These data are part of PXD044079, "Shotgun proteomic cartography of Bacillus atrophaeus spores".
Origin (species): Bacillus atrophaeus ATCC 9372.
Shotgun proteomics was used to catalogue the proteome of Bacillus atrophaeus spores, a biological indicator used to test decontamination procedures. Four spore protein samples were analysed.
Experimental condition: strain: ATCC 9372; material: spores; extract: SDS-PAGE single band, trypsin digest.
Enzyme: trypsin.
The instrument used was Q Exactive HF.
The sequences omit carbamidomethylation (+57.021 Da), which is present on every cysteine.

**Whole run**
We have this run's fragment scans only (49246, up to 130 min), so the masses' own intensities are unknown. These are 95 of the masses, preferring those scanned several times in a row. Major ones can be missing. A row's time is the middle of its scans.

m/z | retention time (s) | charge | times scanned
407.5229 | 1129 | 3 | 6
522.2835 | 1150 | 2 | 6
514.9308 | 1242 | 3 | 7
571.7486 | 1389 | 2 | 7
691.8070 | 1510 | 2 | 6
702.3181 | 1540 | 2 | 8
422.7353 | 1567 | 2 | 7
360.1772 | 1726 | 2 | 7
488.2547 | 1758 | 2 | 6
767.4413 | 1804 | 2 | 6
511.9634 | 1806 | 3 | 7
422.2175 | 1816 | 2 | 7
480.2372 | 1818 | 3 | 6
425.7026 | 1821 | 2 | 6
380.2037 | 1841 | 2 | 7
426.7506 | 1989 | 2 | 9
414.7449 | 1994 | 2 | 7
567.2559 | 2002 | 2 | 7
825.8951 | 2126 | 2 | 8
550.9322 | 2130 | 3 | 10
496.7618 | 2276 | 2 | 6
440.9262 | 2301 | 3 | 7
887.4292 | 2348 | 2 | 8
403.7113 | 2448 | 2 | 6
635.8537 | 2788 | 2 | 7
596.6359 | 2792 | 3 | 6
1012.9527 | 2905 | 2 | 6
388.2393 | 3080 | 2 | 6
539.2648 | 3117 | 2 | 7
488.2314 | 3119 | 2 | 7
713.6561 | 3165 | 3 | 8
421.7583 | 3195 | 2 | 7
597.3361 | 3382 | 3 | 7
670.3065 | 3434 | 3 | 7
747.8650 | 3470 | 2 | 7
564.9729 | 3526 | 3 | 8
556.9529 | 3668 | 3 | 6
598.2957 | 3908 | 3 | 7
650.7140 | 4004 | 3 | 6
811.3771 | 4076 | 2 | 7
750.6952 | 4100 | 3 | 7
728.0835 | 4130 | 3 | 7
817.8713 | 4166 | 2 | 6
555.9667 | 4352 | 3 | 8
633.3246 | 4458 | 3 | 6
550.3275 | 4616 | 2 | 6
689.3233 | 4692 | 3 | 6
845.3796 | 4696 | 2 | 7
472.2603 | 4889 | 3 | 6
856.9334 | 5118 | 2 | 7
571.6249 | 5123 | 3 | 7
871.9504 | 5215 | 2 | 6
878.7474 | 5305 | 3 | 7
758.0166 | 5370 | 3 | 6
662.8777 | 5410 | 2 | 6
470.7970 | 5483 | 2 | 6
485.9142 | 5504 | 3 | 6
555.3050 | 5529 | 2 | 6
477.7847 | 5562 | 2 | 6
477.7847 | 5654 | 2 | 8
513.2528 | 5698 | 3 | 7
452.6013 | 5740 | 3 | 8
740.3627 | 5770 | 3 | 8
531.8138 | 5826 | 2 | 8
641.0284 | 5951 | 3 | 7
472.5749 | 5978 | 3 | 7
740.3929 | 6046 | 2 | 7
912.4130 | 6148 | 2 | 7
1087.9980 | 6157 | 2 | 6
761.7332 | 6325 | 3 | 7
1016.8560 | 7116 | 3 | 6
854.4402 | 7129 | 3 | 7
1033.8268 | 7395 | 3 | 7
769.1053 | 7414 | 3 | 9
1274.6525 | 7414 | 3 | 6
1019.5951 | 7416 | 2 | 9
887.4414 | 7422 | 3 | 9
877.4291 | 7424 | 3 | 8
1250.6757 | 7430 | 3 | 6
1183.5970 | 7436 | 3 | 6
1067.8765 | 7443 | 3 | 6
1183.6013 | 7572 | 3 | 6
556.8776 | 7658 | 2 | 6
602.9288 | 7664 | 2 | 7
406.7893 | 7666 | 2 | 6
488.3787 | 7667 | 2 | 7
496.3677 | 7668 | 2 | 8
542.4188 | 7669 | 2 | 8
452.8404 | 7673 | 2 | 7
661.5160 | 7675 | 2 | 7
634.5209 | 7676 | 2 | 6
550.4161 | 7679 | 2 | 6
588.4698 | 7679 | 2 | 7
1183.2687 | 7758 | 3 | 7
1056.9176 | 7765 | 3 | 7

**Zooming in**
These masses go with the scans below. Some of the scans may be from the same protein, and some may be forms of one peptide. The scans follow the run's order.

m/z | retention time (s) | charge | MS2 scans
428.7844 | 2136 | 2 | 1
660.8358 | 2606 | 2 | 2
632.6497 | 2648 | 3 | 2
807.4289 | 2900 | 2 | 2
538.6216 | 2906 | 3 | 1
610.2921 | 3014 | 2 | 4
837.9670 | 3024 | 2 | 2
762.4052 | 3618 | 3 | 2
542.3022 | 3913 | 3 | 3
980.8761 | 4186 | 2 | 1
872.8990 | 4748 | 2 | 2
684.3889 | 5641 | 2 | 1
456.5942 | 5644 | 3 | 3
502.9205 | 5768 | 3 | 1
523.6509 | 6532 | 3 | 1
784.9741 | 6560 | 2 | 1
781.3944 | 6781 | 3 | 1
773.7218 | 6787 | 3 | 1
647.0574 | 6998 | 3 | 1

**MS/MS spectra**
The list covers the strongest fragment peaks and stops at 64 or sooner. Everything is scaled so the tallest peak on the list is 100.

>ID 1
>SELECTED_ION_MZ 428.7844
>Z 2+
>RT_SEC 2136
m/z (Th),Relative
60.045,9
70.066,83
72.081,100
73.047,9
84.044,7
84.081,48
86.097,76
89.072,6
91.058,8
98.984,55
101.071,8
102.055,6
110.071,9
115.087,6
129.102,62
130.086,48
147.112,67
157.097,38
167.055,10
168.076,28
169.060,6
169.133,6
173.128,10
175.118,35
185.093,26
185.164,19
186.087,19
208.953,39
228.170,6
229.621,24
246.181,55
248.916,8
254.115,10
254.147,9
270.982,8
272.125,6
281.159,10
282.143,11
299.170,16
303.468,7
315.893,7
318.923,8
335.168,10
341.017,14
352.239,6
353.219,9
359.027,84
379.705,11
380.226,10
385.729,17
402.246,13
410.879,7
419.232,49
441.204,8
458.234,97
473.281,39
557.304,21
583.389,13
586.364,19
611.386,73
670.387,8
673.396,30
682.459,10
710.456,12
Plausible peptides: unknown
Several fragments fit a peptide of similar m/z: SPSLAVQR/2 at m/z 429.25, with 175.12 = y1, 185.09 = b2, 272.13 = b3, 402.25 = y3, 473.28 = y4, 586.36 = y5, 673.40 = y6

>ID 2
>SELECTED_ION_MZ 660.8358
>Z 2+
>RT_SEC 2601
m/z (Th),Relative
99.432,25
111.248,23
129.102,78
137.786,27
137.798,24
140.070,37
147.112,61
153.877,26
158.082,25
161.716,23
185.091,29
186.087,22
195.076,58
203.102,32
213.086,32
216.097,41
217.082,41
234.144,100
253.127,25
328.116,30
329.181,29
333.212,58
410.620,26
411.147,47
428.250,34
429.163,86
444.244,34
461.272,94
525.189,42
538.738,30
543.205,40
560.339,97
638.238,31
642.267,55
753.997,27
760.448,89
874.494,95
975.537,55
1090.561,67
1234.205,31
Plausible peptides:
* ETDTNVTVQVSK (0.99)
Interpreted peaks: 147.11 = y1, 234.14 = y2, 333.21 = y3, 461.27 = y4, 560.34 = y5, 760.45 = y7, 874.49 = y8, 975.54 = y9, 1090.56 = y10, 129.10 = y1-H2O, 444.24 = y4-NH3, 213.09 = b2-H2O, 328.12 = b3-H2O, 429.16 = b4-H2O, 543.21 = b5-H2O, 642.27 = b6-H2O, 203.10 = a2, 216.10 = TN internal, 217.08 = TD internal, 329.18 = TVQ internal, 428.25 = VTVQ internal

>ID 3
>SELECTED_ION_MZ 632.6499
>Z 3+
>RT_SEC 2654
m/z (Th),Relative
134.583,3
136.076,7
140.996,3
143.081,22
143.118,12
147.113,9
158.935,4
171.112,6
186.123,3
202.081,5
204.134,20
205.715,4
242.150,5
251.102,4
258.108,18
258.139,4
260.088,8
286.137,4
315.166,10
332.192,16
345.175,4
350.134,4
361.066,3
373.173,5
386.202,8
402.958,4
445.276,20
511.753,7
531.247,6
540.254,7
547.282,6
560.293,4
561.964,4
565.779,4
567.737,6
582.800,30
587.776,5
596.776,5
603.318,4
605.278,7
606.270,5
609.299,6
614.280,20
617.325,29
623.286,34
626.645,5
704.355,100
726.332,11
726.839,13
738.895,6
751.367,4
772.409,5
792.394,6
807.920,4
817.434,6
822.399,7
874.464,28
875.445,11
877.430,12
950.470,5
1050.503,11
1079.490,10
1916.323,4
Plausible peptides:
* AADYKKDTEGISGDIQGK (0.99)
Interpreted peaks: 147.11 = y1, 204.13 = y2, 332.19 = y3, 445.28 = y4, 617.33 = y6, 704.36 = y7, 817.43 = y8, 874.46 = y9, 877.43 = y16²⁺, 143.08 = b2, 258.11 = b3, 792.39 = b7, 1079.49 = b10, 540.25 = b10²⁺, 726.33 = b14²⁺, 186.12 = y2-H2O, 315.17 = y3-NH3, 531.25 = b5-H2O, 626.65 = p-H2O³⁺, 143.12 = GI-CO internal, 171.11 = GI internal, 242.15 = IQ internal, 260.09 = SGD internal, 286.14 = GDI internal, 345.18 = KDT internal, 350.13 = ADY internal, 373.17 = ISGD internal, 136.08 = immonium Y, 726.84 = b14²⁺+i

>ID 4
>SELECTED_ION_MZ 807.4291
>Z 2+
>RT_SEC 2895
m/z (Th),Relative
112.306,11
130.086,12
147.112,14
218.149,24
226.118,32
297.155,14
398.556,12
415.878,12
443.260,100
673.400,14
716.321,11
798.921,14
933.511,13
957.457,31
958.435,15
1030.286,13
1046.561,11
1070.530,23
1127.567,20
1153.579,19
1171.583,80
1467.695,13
Plausible peptides:
* RQEAETLELTPQAK (0.90)
Interpreted peaks: 147.11 = y1, 218.15 = y2, 443.26 = y4, 957.46 = b8, 1070.53 = b9, 1171.58 = b10, 130.09 = y1-NH3, 1153.58 = b10-H2O, 798.92 = p-NH3²⁺, 226.12 = PQ internal, 297.16 = PQA internal

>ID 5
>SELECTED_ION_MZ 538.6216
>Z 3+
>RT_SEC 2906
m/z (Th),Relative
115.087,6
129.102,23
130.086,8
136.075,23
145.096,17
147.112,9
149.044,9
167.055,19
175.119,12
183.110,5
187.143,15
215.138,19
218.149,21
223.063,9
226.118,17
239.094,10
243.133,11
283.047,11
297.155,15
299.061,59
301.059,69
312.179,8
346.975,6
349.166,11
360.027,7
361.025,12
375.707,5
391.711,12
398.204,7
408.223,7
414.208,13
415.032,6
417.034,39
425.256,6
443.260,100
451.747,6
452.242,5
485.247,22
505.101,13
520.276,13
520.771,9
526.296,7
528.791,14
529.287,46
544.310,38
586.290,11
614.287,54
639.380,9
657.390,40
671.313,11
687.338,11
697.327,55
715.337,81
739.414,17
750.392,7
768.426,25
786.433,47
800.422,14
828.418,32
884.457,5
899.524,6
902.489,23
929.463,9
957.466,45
Same neutral mass as scan 4, in a different charge state and at about the same time. Shared peaks include scan 4's b8, y1, y2 and y4.
Plausible peptides:
* RQEAETLELTPQAK (0.99)
Interpreted peaks: 147.11 = y1, 218.15 = y2, 443.26 = y4, 544.31 = y5, 657.39 = y6, 786.43 = y7, 899.52 = y8, 414.21 = b3, 485.25 = b4, 614.29 = b5, 715.34 = b6, 828.42 = b7, 957.47 = b8, 129.10 = y1-H2O, 130.09 = y1-NH3, 526.30 = y5-H2O, 639.38 = y6-H2O, 768.43 = y7-H2O, 697.33 = b6-H2O, 349.17 = b6-H2O²⁺, 586.29 = a5, 687.34 = a6, 800.42 = a7, 929.46 = a8, 187.14 = TL-CO internal, 215.14 = TL internal, 226.12 = PQ internal, 243.13 = LE internal, 297.16 = PQA internal, 398.20 = TPQA internal

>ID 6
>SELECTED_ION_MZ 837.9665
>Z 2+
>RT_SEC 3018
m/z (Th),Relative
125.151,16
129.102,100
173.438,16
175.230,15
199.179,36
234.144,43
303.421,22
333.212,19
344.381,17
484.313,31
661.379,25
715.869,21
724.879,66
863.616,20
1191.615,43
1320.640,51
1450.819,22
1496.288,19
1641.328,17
Plausible peptides:
* LIKETDTNVTVQVSK (0.90)
Interpreted peaks: 234.14 = y2, 333.21 = y3, 661.38 = y6, 1191.62 = y11, 1320.64 = y12, 724.88 = y13²⁺, 484.31 = b4, 129.10 = y1-H2O, 715.87 = y13-H2O²⁺, 199.18 = a2

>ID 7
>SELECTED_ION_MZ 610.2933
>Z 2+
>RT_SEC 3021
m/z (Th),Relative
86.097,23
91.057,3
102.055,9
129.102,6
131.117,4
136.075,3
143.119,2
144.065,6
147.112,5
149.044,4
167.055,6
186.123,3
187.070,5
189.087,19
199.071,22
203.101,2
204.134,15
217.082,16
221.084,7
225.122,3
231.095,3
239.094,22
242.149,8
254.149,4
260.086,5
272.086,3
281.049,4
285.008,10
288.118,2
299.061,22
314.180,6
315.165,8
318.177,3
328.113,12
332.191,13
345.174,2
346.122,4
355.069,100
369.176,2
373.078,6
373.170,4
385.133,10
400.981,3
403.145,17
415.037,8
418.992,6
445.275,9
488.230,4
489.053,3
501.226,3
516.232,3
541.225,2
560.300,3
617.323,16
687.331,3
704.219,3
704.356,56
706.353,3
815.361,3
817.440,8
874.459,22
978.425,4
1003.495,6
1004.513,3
Relative to scan 3, this peptide measures about 676.36 Da lighter. The peaks in common include that scan's y1, y2, y3, y4, y6, y7, y8 and y9.
Plausible peptides:
* DTEGISGDIQGK (0.99)
Interpreted peaks: 147.11 = y1, 204.13 = y2, 332.19 = y3, 445.28 = y4, 560.30 = y5, 617.32 = y6, 704.36 = y7, 817.44 = y8, 874.46 = y9, 1003.50 = y10, 217.08 = b2, 346.12 = b3, 403.15 = b4, 516.23 = b5, 129.10 = y1-H2O, 186.12 = y2-H2O, 314.18 = y3-H2O, 315.17 = y3-NH3, 687.33 = y7-NH3, 199.07 = b2-H2O, 328.11 = b3-H2O, 385.13 = b4-H2O, 189.09 = a2, 488.23 = a5, 187.07 = EG internal, 203.10 = TE-CO internal, 231.10 = TE internal, 242.15 = IQ internal, 260.09 = SGD internal, 288.12 = TEG internal, 373.17 = ISGD internal, 86.10 = immonium L/I, 102.06 = immonium E

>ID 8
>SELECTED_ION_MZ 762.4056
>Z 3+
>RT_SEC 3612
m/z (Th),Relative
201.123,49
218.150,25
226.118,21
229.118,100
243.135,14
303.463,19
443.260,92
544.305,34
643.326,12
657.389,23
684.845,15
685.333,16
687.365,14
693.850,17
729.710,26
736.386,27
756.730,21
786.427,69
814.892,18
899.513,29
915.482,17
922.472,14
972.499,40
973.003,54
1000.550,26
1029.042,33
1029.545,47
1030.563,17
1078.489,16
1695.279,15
Relative to scan 5, this peptide measures about 671.35 Da heavier. Recurring here: that scan's y2, y4, y5, y6, y7 and y8.
Plausible peptides:
* VEIDSKRQEAETLELTPQAK (0.90)
Interpreted peaks: 218.15 = y2, 443.26 = y4, 544.31 = y5, 657.39 = y6, 786.43 = y7, 899.51 = y8, 1000.55 = y9, 972.50 = y17²⁺, 1029.04 = y18²⁺, 229.12 = b2, 643.33 = b11²⁺, 693.85 = b12²⁺, 814.89 = b14²⁺, 684.85 = b12-H2O²⁺, 685.33 = b12-NH3²⁺, 201.12 = a2, 756.73 = p-NH3³⁺, 226.12 = PQ internal, 973.00 = y17²⁺+i, 1029.55 = y18²⁺+i

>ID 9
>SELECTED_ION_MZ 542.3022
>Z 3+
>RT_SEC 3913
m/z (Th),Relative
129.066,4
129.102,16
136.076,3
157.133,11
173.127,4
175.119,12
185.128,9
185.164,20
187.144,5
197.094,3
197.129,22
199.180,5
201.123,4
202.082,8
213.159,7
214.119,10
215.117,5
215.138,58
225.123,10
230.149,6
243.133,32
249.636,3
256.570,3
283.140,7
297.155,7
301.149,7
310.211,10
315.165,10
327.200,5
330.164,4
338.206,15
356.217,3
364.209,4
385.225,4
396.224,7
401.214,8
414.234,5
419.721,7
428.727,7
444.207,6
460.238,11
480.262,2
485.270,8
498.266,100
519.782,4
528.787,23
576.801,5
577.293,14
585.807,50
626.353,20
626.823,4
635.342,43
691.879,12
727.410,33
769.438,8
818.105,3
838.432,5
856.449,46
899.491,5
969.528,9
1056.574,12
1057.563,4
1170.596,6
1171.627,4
Plausible peptides:
* ELIVNSIETKPPER (0.99)
Interpreted peaks: 175.12 = y1, 401.21 = y3, 498.27 = y4, 249.64 = y4²⁺, 626.35 = y5, 727.41 = y6, 364.21 = y6²⁺, 856.45 = y7, 428.73 = y7²⁺, 969.53 = y8, 485.27 = y8²⁺, 1056.57 = y9, 528.79 = y9²⁺, 1170.60 = y10, 585.81 = y10²⁺, 635.34 = y11²⁺, 691.88 = y12²⁺, 243.13 = b2, 356.22 = b3, 769.44 = b7, 838.43 = y7-H2O, 419.72 = y7-H2O²⁺, 519.78 = y9-H2O²⁺, 576.80 = y10-H2O²⁺, 577.29 = y10-NH3²⁺, 626.82 = y11-NH3²⁺, 225.12 = b2-H2O, 338.21 = b3-H2O, 215.14 = a2, 173.13 = SI-CO internal, 185.16 = IV-CO internal, 201.12 = SI internal, 202.08 = NS internal, 213.16 = IV internal, 214.12 = VN internal, 230.15 = TK internal, 283.14 = VNS-H2O internal, 297.16 = NSI-H2O internal, 301.15 = VNS internal, 315.17 = NSI internal, 327.20 = IVN internal, 330.16 = SIE internal, 414.23 = IVNS internal, 444.21 = NSIE internal

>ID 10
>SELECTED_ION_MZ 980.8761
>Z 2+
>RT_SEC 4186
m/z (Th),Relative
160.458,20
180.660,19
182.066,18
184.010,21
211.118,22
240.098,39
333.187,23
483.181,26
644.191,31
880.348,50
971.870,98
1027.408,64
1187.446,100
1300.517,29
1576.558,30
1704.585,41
Plausible peptides:
* QQEDCLCFCEEEASR (0.90)
Interpreted peaks: 333.19 = y3, 880.35 = y7, 1027.41 = y8, 1187.45 = y9, 1300.52 = y10, 240.10 = b2-NH3, 483.18 = b4-H2O, 644.19 = b5-NH3, 971.87 = p-H2O²⁺

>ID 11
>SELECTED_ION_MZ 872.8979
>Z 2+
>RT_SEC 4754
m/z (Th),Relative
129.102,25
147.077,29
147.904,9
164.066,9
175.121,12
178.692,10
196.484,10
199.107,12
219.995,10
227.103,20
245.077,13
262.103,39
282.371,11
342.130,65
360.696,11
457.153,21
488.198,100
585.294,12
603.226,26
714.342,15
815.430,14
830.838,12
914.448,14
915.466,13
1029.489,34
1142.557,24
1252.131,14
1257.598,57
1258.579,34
Plausible peptides:
* KNNEVESLDIDPEDQ (0.99)
Interpreted peaks: 147.08 = y1, 262.10 = y2, 488.20 = y4, 603.23 = y5, 585.29 = b5, 714.34 = b6, 914.45 = b8, 1029.49 = b9, 1142.56 = b10, 1257.60 = b11, 245.08 = y2-NH3, 199.11 = PE-CO internal, 227.10 = PE internal, 342.13 = DPE internal, 457.15 = DPED internal

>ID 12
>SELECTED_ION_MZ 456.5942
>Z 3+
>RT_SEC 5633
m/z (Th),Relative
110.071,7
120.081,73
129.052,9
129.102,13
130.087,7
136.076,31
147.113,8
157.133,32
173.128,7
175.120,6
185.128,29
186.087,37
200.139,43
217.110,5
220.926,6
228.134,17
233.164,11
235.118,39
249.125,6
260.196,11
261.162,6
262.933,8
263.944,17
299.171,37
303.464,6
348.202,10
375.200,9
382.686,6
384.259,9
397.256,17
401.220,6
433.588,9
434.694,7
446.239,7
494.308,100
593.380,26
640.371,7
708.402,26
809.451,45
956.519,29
Plausible peptides:
* IANLFTDVPHLK (0.99)
Interpreted peaks: 147.11 = y1, 260.20 = y2, 397.26 = y3, 494.31 = y4, 593.38 = y5, 708.40 = y6, 809.45 = y7, 956.52 = y8, 185.13 = b2, 299.17 = b3, 129.10 = y1-H2O, 130.09 = y1-NH3, 157.13 = a2, 186.09 = AN internal, 200.14 = NL-CO internal, 228.13 = NL internal, 233.16 = LF-CO internal, 235.12 = PH internal, 249.13 = FT internal, 261.16 = LF internal, 348.20 = PHL internal, 375.20 = NLF internal, 446.24 = ANLF internal, 110.07 = immonium H, 120.08 = immonium F

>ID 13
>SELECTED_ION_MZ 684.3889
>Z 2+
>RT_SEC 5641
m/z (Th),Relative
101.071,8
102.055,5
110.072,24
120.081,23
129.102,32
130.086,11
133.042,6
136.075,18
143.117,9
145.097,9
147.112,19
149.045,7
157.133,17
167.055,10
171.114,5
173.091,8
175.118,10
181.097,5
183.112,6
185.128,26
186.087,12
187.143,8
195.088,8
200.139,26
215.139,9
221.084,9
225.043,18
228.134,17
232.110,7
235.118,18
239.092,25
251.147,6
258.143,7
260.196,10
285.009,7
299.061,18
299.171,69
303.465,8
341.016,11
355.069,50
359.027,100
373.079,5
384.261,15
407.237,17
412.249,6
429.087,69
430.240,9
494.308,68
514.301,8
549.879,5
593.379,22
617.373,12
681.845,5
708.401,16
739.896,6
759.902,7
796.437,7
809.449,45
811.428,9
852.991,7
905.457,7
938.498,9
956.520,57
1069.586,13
Same neutral mass as scan 12, in a different charge state and at about the same time. The peaks in common include that scan's b3, y1, y2, y4, y5, y6, y7 and y8.
Plausible peptides:
* IANLFTDVPHLK (0.99)
Interpreted peaks: 147.11 = y1, 260.20 = y2, 494.31 = y4, 593.38 = y5, 708.40 = y6, 809.45 = y7, 956.52 = y8, 185.13 = b2, 299.17 = b3, 412.25 = b4, 129.10 = y1-H2O, 130.09 = y1-NH3, 938.50 = y8-H2O, 157.13 = a2, 384.26 = a4, 110.07 = immonium H, 120.08 = immonium F

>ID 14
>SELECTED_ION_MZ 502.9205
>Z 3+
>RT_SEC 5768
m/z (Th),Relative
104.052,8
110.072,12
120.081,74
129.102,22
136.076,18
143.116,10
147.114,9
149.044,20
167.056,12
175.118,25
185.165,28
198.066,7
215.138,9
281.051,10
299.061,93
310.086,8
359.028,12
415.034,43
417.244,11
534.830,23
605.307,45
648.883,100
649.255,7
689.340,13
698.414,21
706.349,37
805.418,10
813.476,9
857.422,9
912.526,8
Plausible peptides:
* VDLSTGEVTGMIER (0.90)
Interpreted peaks: 175.12 = y1, 417.24 = y3, 605.31 = y5, 706.35 = y6, 805.42 = y7, 104.05 = immonium M

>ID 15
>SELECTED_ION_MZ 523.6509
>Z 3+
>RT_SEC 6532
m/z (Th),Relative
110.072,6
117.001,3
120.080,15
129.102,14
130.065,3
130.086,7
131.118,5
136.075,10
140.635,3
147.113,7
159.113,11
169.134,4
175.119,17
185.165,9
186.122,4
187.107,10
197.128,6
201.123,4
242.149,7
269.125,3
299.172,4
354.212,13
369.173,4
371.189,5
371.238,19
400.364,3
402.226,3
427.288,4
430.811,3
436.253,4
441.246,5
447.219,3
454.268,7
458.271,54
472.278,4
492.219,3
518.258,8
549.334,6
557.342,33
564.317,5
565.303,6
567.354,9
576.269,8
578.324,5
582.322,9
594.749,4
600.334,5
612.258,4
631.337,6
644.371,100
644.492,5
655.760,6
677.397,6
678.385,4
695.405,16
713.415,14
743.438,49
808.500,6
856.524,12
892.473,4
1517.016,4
Plausible peptides:
* LQGTVTLLVSVSPVR (0.99)
Interpreted peaks: 175.12 = y1, 371.24 = y3, 186.12 = y3²⁺, 458.27 = y4, 557.34 = y5, 644.37 = y6, 743.44 = y7, 856.52 = y8, 242.15 = b2, 299.17 = b3, 600.33 = b6, 713.42 = b7, 354.21 = y3-NH3, 441.25 = y4-NH3, 582.32 = b6-H2O, 695.41 = b7-H2O, 159.11 = VS-CO internal, 169.13 = PV-CO internal, 187.11 = VS internal, 197.13 = PV internal, 201.12 = TV internal, 371.19 = SVSP internal, 427.29 = VTLL internal

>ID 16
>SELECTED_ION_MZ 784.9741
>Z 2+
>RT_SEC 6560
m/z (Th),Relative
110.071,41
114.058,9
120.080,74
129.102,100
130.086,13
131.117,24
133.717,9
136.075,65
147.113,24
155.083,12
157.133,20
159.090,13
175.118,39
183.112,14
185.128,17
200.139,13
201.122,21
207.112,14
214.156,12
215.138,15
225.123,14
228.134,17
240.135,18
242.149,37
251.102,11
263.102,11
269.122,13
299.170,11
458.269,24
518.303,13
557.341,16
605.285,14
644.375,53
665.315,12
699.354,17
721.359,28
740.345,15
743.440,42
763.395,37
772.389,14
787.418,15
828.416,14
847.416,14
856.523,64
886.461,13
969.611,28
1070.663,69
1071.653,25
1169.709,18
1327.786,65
Same neutral mass as scan 15, at another charge and at about the same time. The peaks in common include scan 15's b2, b3, y1, y4, y5, y6, y7 and y8.
Plausible peptides:
* LQGTVTLLVSVSPVR (0.99)
Interpreted peaks: 175.12 = y1, 458.27 = y4, 557.34 = y5, 644.38 = y6, 743.44 = y7, 856.52 = y8, 969.61 = y9, 1070.66 = y10, 1169.71 = y11, 1327.79 = y13, 242.15 = b2, 299.17 = b3, 225.12 = b2-NH3, 214.16 = a2

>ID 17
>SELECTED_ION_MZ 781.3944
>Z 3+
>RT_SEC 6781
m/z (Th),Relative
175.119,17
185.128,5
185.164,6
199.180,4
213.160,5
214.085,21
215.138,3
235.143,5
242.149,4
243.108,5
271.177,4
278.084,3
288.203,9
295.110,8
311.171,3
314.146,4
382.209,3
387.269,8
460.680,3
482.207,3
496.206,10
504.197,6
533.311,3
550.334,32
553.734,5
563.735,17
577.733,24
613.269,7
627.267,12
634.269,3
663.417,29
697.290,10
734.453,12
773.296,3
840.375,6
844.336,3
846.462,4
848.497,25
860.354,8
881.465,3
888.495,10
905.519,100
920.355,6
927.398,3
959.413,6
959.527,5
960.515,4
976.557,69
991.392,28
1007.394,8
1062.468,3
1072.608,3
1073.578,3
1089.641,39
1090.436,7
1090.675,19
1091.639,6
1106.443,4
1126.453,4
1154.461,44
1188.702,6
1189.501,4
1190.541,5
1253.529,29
Plausible peptides:
* FM(+15.99)PEHDFAYVLAGNAIYVIR (0.99)
Interpreted peaks: 175.12 = y1, 288.20 = y2, 387.27 = y3, 550.33 = y4, 663.42 = y5, 734.45 = y6, 848.50 = y7, 905.52 = y8, 976.56 = y9, 1089.64 = y10, 1188.70 = y11, 295.11 = b2, 773.30 = b6, 920.36 = b7, 460.68 = b7²⁺, 991.39 = b8, 496.21 = b8²⁺, 1154.46 = b9, 577.73 = b9²⁺, 1253.53 = b10, 627.27 = b10²⁺, 840.38 = b15²⁺, 271.18 = y2-NH3, 533.31 = y4-NH3, 888.50 = y8-NH3, 959.53 = y9-NH3, 1072.61 = y10-NH3, 927.40 = b8-CH4SO, 185.13 = LA internal, 185.16 = VL-CO internal, 213.16 = VL internal, 242.15 = LAG internal, 243.11 = AGN internal, 314.15 = AGNA internal, 697.29 = PEHDFA internal

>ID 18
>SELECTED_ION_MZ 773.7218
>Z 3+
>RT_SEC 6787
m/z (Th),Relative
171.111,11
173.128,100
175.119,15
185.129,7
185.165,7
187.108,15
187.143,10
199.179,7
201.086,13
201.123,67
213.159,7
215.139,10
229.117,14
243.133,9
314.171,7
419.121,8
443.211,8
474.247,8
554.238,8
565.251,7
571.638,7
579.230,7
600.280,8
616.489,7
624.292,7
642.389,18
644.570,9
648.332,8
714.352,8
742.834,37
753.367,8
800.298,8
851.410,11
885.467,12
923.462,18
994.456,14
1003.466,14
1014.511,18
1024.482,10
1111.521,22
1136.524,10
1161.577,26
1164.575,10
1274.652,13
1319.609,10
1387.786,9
Plausible peptides:
* SLLCEEAELLFENEPELRK (0.90)
Interpreted peaks: 642.39 = y5, 885.47 = y7, 1014.51 = y8, 1161.58 = y9, 1274.65 = y10, 923.46 = y15²⁺, 1003.47 = y16²⁺, 201.12 = b2, 474.25 = b4, 994.46 = y16-H2O²⁺, 173.13 = a2, 201.09 = EA internal, 215.14 = EL-CO internal, 243.13 = EL internal, 419.12 = CEE internal, 443.21 = EAEL internal

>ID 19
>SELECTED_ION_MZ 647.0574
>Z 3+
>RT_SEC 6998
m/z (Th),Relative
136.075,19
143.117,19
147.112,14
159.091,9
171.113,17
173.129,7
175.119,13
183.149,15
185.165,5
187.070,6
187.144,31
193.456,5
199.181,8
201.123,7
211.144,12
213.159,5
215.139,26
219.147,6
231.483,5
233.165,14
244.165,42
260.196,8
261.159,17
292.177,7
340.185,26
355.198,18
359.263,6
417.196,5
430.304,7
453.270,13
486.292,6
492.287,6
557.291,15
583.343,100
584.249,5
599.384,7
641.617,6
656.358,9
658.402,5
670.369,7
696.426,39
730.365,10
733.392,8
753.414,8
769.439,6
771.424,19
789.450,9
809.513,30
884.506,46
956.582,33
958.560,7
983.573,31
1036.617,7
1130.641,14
Plausible peptides:
* TLLKEADLVFLLPLEPK (0.99)
Interpreted peaks: 147.11 = y1, 244.17 = y2, 486.29 = y4, 583.34 = y5, 292.18 = y5²⁺, 696.43 = y6, 809.51 = y7, 956.58 = y8, 215.14 = b2, 771.42 = b7, 884.51 = b8, 983.57 = b9, 492.29 = b9²⁺, 1130.64 = b10, 355.20 = y3-H2O, 753.41 = b7-H2O, 187.14 = a2, 183.15 = LP-CO internal, 185.17 = LV-CO internal, 187.07 = AD internal, 211.14 = LP internal, 213.16 = LV internal, 233.17 = FL-CO internal, 261.16 = FL internal, 340.19 = PLE internal, 453.27 = LPLE internal

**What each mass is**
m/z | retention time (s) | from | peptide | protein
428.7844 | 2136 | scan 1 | no label | -
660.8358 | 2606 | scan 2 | ETDTNVTVQVSK | Lipoprotein (A0ABN3Z639)
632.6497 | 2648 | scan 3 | AADYKKDTEGISGDIQGK | Lipoprotein (A0ABN3Z639)
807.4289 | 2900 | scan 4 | RQEAETLELTPQAK | Lipoprotein (A0ABN3Z639)
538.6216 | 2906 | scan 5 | RQEAETLELTPQAK | Lipoprotein (A0ABN3Z639)
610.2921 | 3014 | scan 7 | DTEGISGDIQGK | Lipoprotein (A0ABN3Z639)
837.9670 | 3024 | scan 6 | LIKETDTNVTVQVSK | Lipoprotein (A0ABN3Z639)
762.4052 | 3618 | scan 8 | VEIDSKRQEAETLELTPQAK | Lipoprotein (A0ABN3Z639)
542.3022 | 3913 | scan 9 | ELIVNSIETKPPER | Factor interacting with DNA helicase PcrA (A0ABN3ZF98)
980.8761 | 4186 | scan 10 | QQEDCLCFCEEEASR | Factor interacting with DNA helicase PcrA (A0ABN3ZF98)
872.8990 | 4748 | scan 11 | KNNEVESLDIDPEDQ | Lipoprotein (A0ABN3Z639)
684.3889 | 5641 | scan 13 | IANLFTDVPHLK | ABC transporter membrane protein (A0ABM5LUI9)
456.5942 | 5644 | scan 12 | IANLFTDVPHLK | ABC transporter membrane protein (A0ABM5LUI9)
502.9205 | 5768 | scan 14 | VDLSTGEVTGMIER | Factor interacting with DNA helicase PcrA (A0ABN3ZF98)
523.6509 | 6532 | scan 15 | LQGTVTLLVSVSPVR | Factor interacting with DNA helicase PcrA (A0ABN3ZF98)
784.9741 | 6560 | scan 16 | LQGTVTLLVSVSPVR | Factor interacting with DNA helicase PcrA (A0ABN3ZF98)
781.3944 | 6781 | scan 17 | FM(+15.99)PEHDFAYVLAGNAIYVIR | Factor interacting with DNA helicase PcrA (A0ABN3ZF98)
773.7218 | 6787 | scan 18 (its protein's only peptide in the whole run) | SLLCEEAELLFENEPELRK | Transcriptional regulator (A0ABM5M2W7) (rests on one peptide)
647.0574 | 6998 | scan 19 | TLLKEADLVFLLPLEPK | ABC transporter membrane protein (A0ABM5LUI9)

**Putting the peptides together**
- Scans 2, 3, 4, 5, 6, 7, 8 and 11: 7 peptides of Lipoprotein (BATR1942_00260, A0ABN3Z639). These scans cover residues 112-131, 152-166, 174-191 and 199-213 of its 213 residues.
- Scans 9, 10, 14, 15, 16 and 17: 5 peptides of Factor interacting with DNA helicase PcrA (BATR1942_16680, A0ABN3ZF98). These scans cover residues 15-29, 87-101, 250-269 and 306-333 of its 453 residues.
- Scans 12, 13 and 19: 2 peptides of ABC transporter membrane protein (BATR1942_02655, A0ABM5LUI9). These scans cover residues 78-94 and 235-246 of its 408 residues.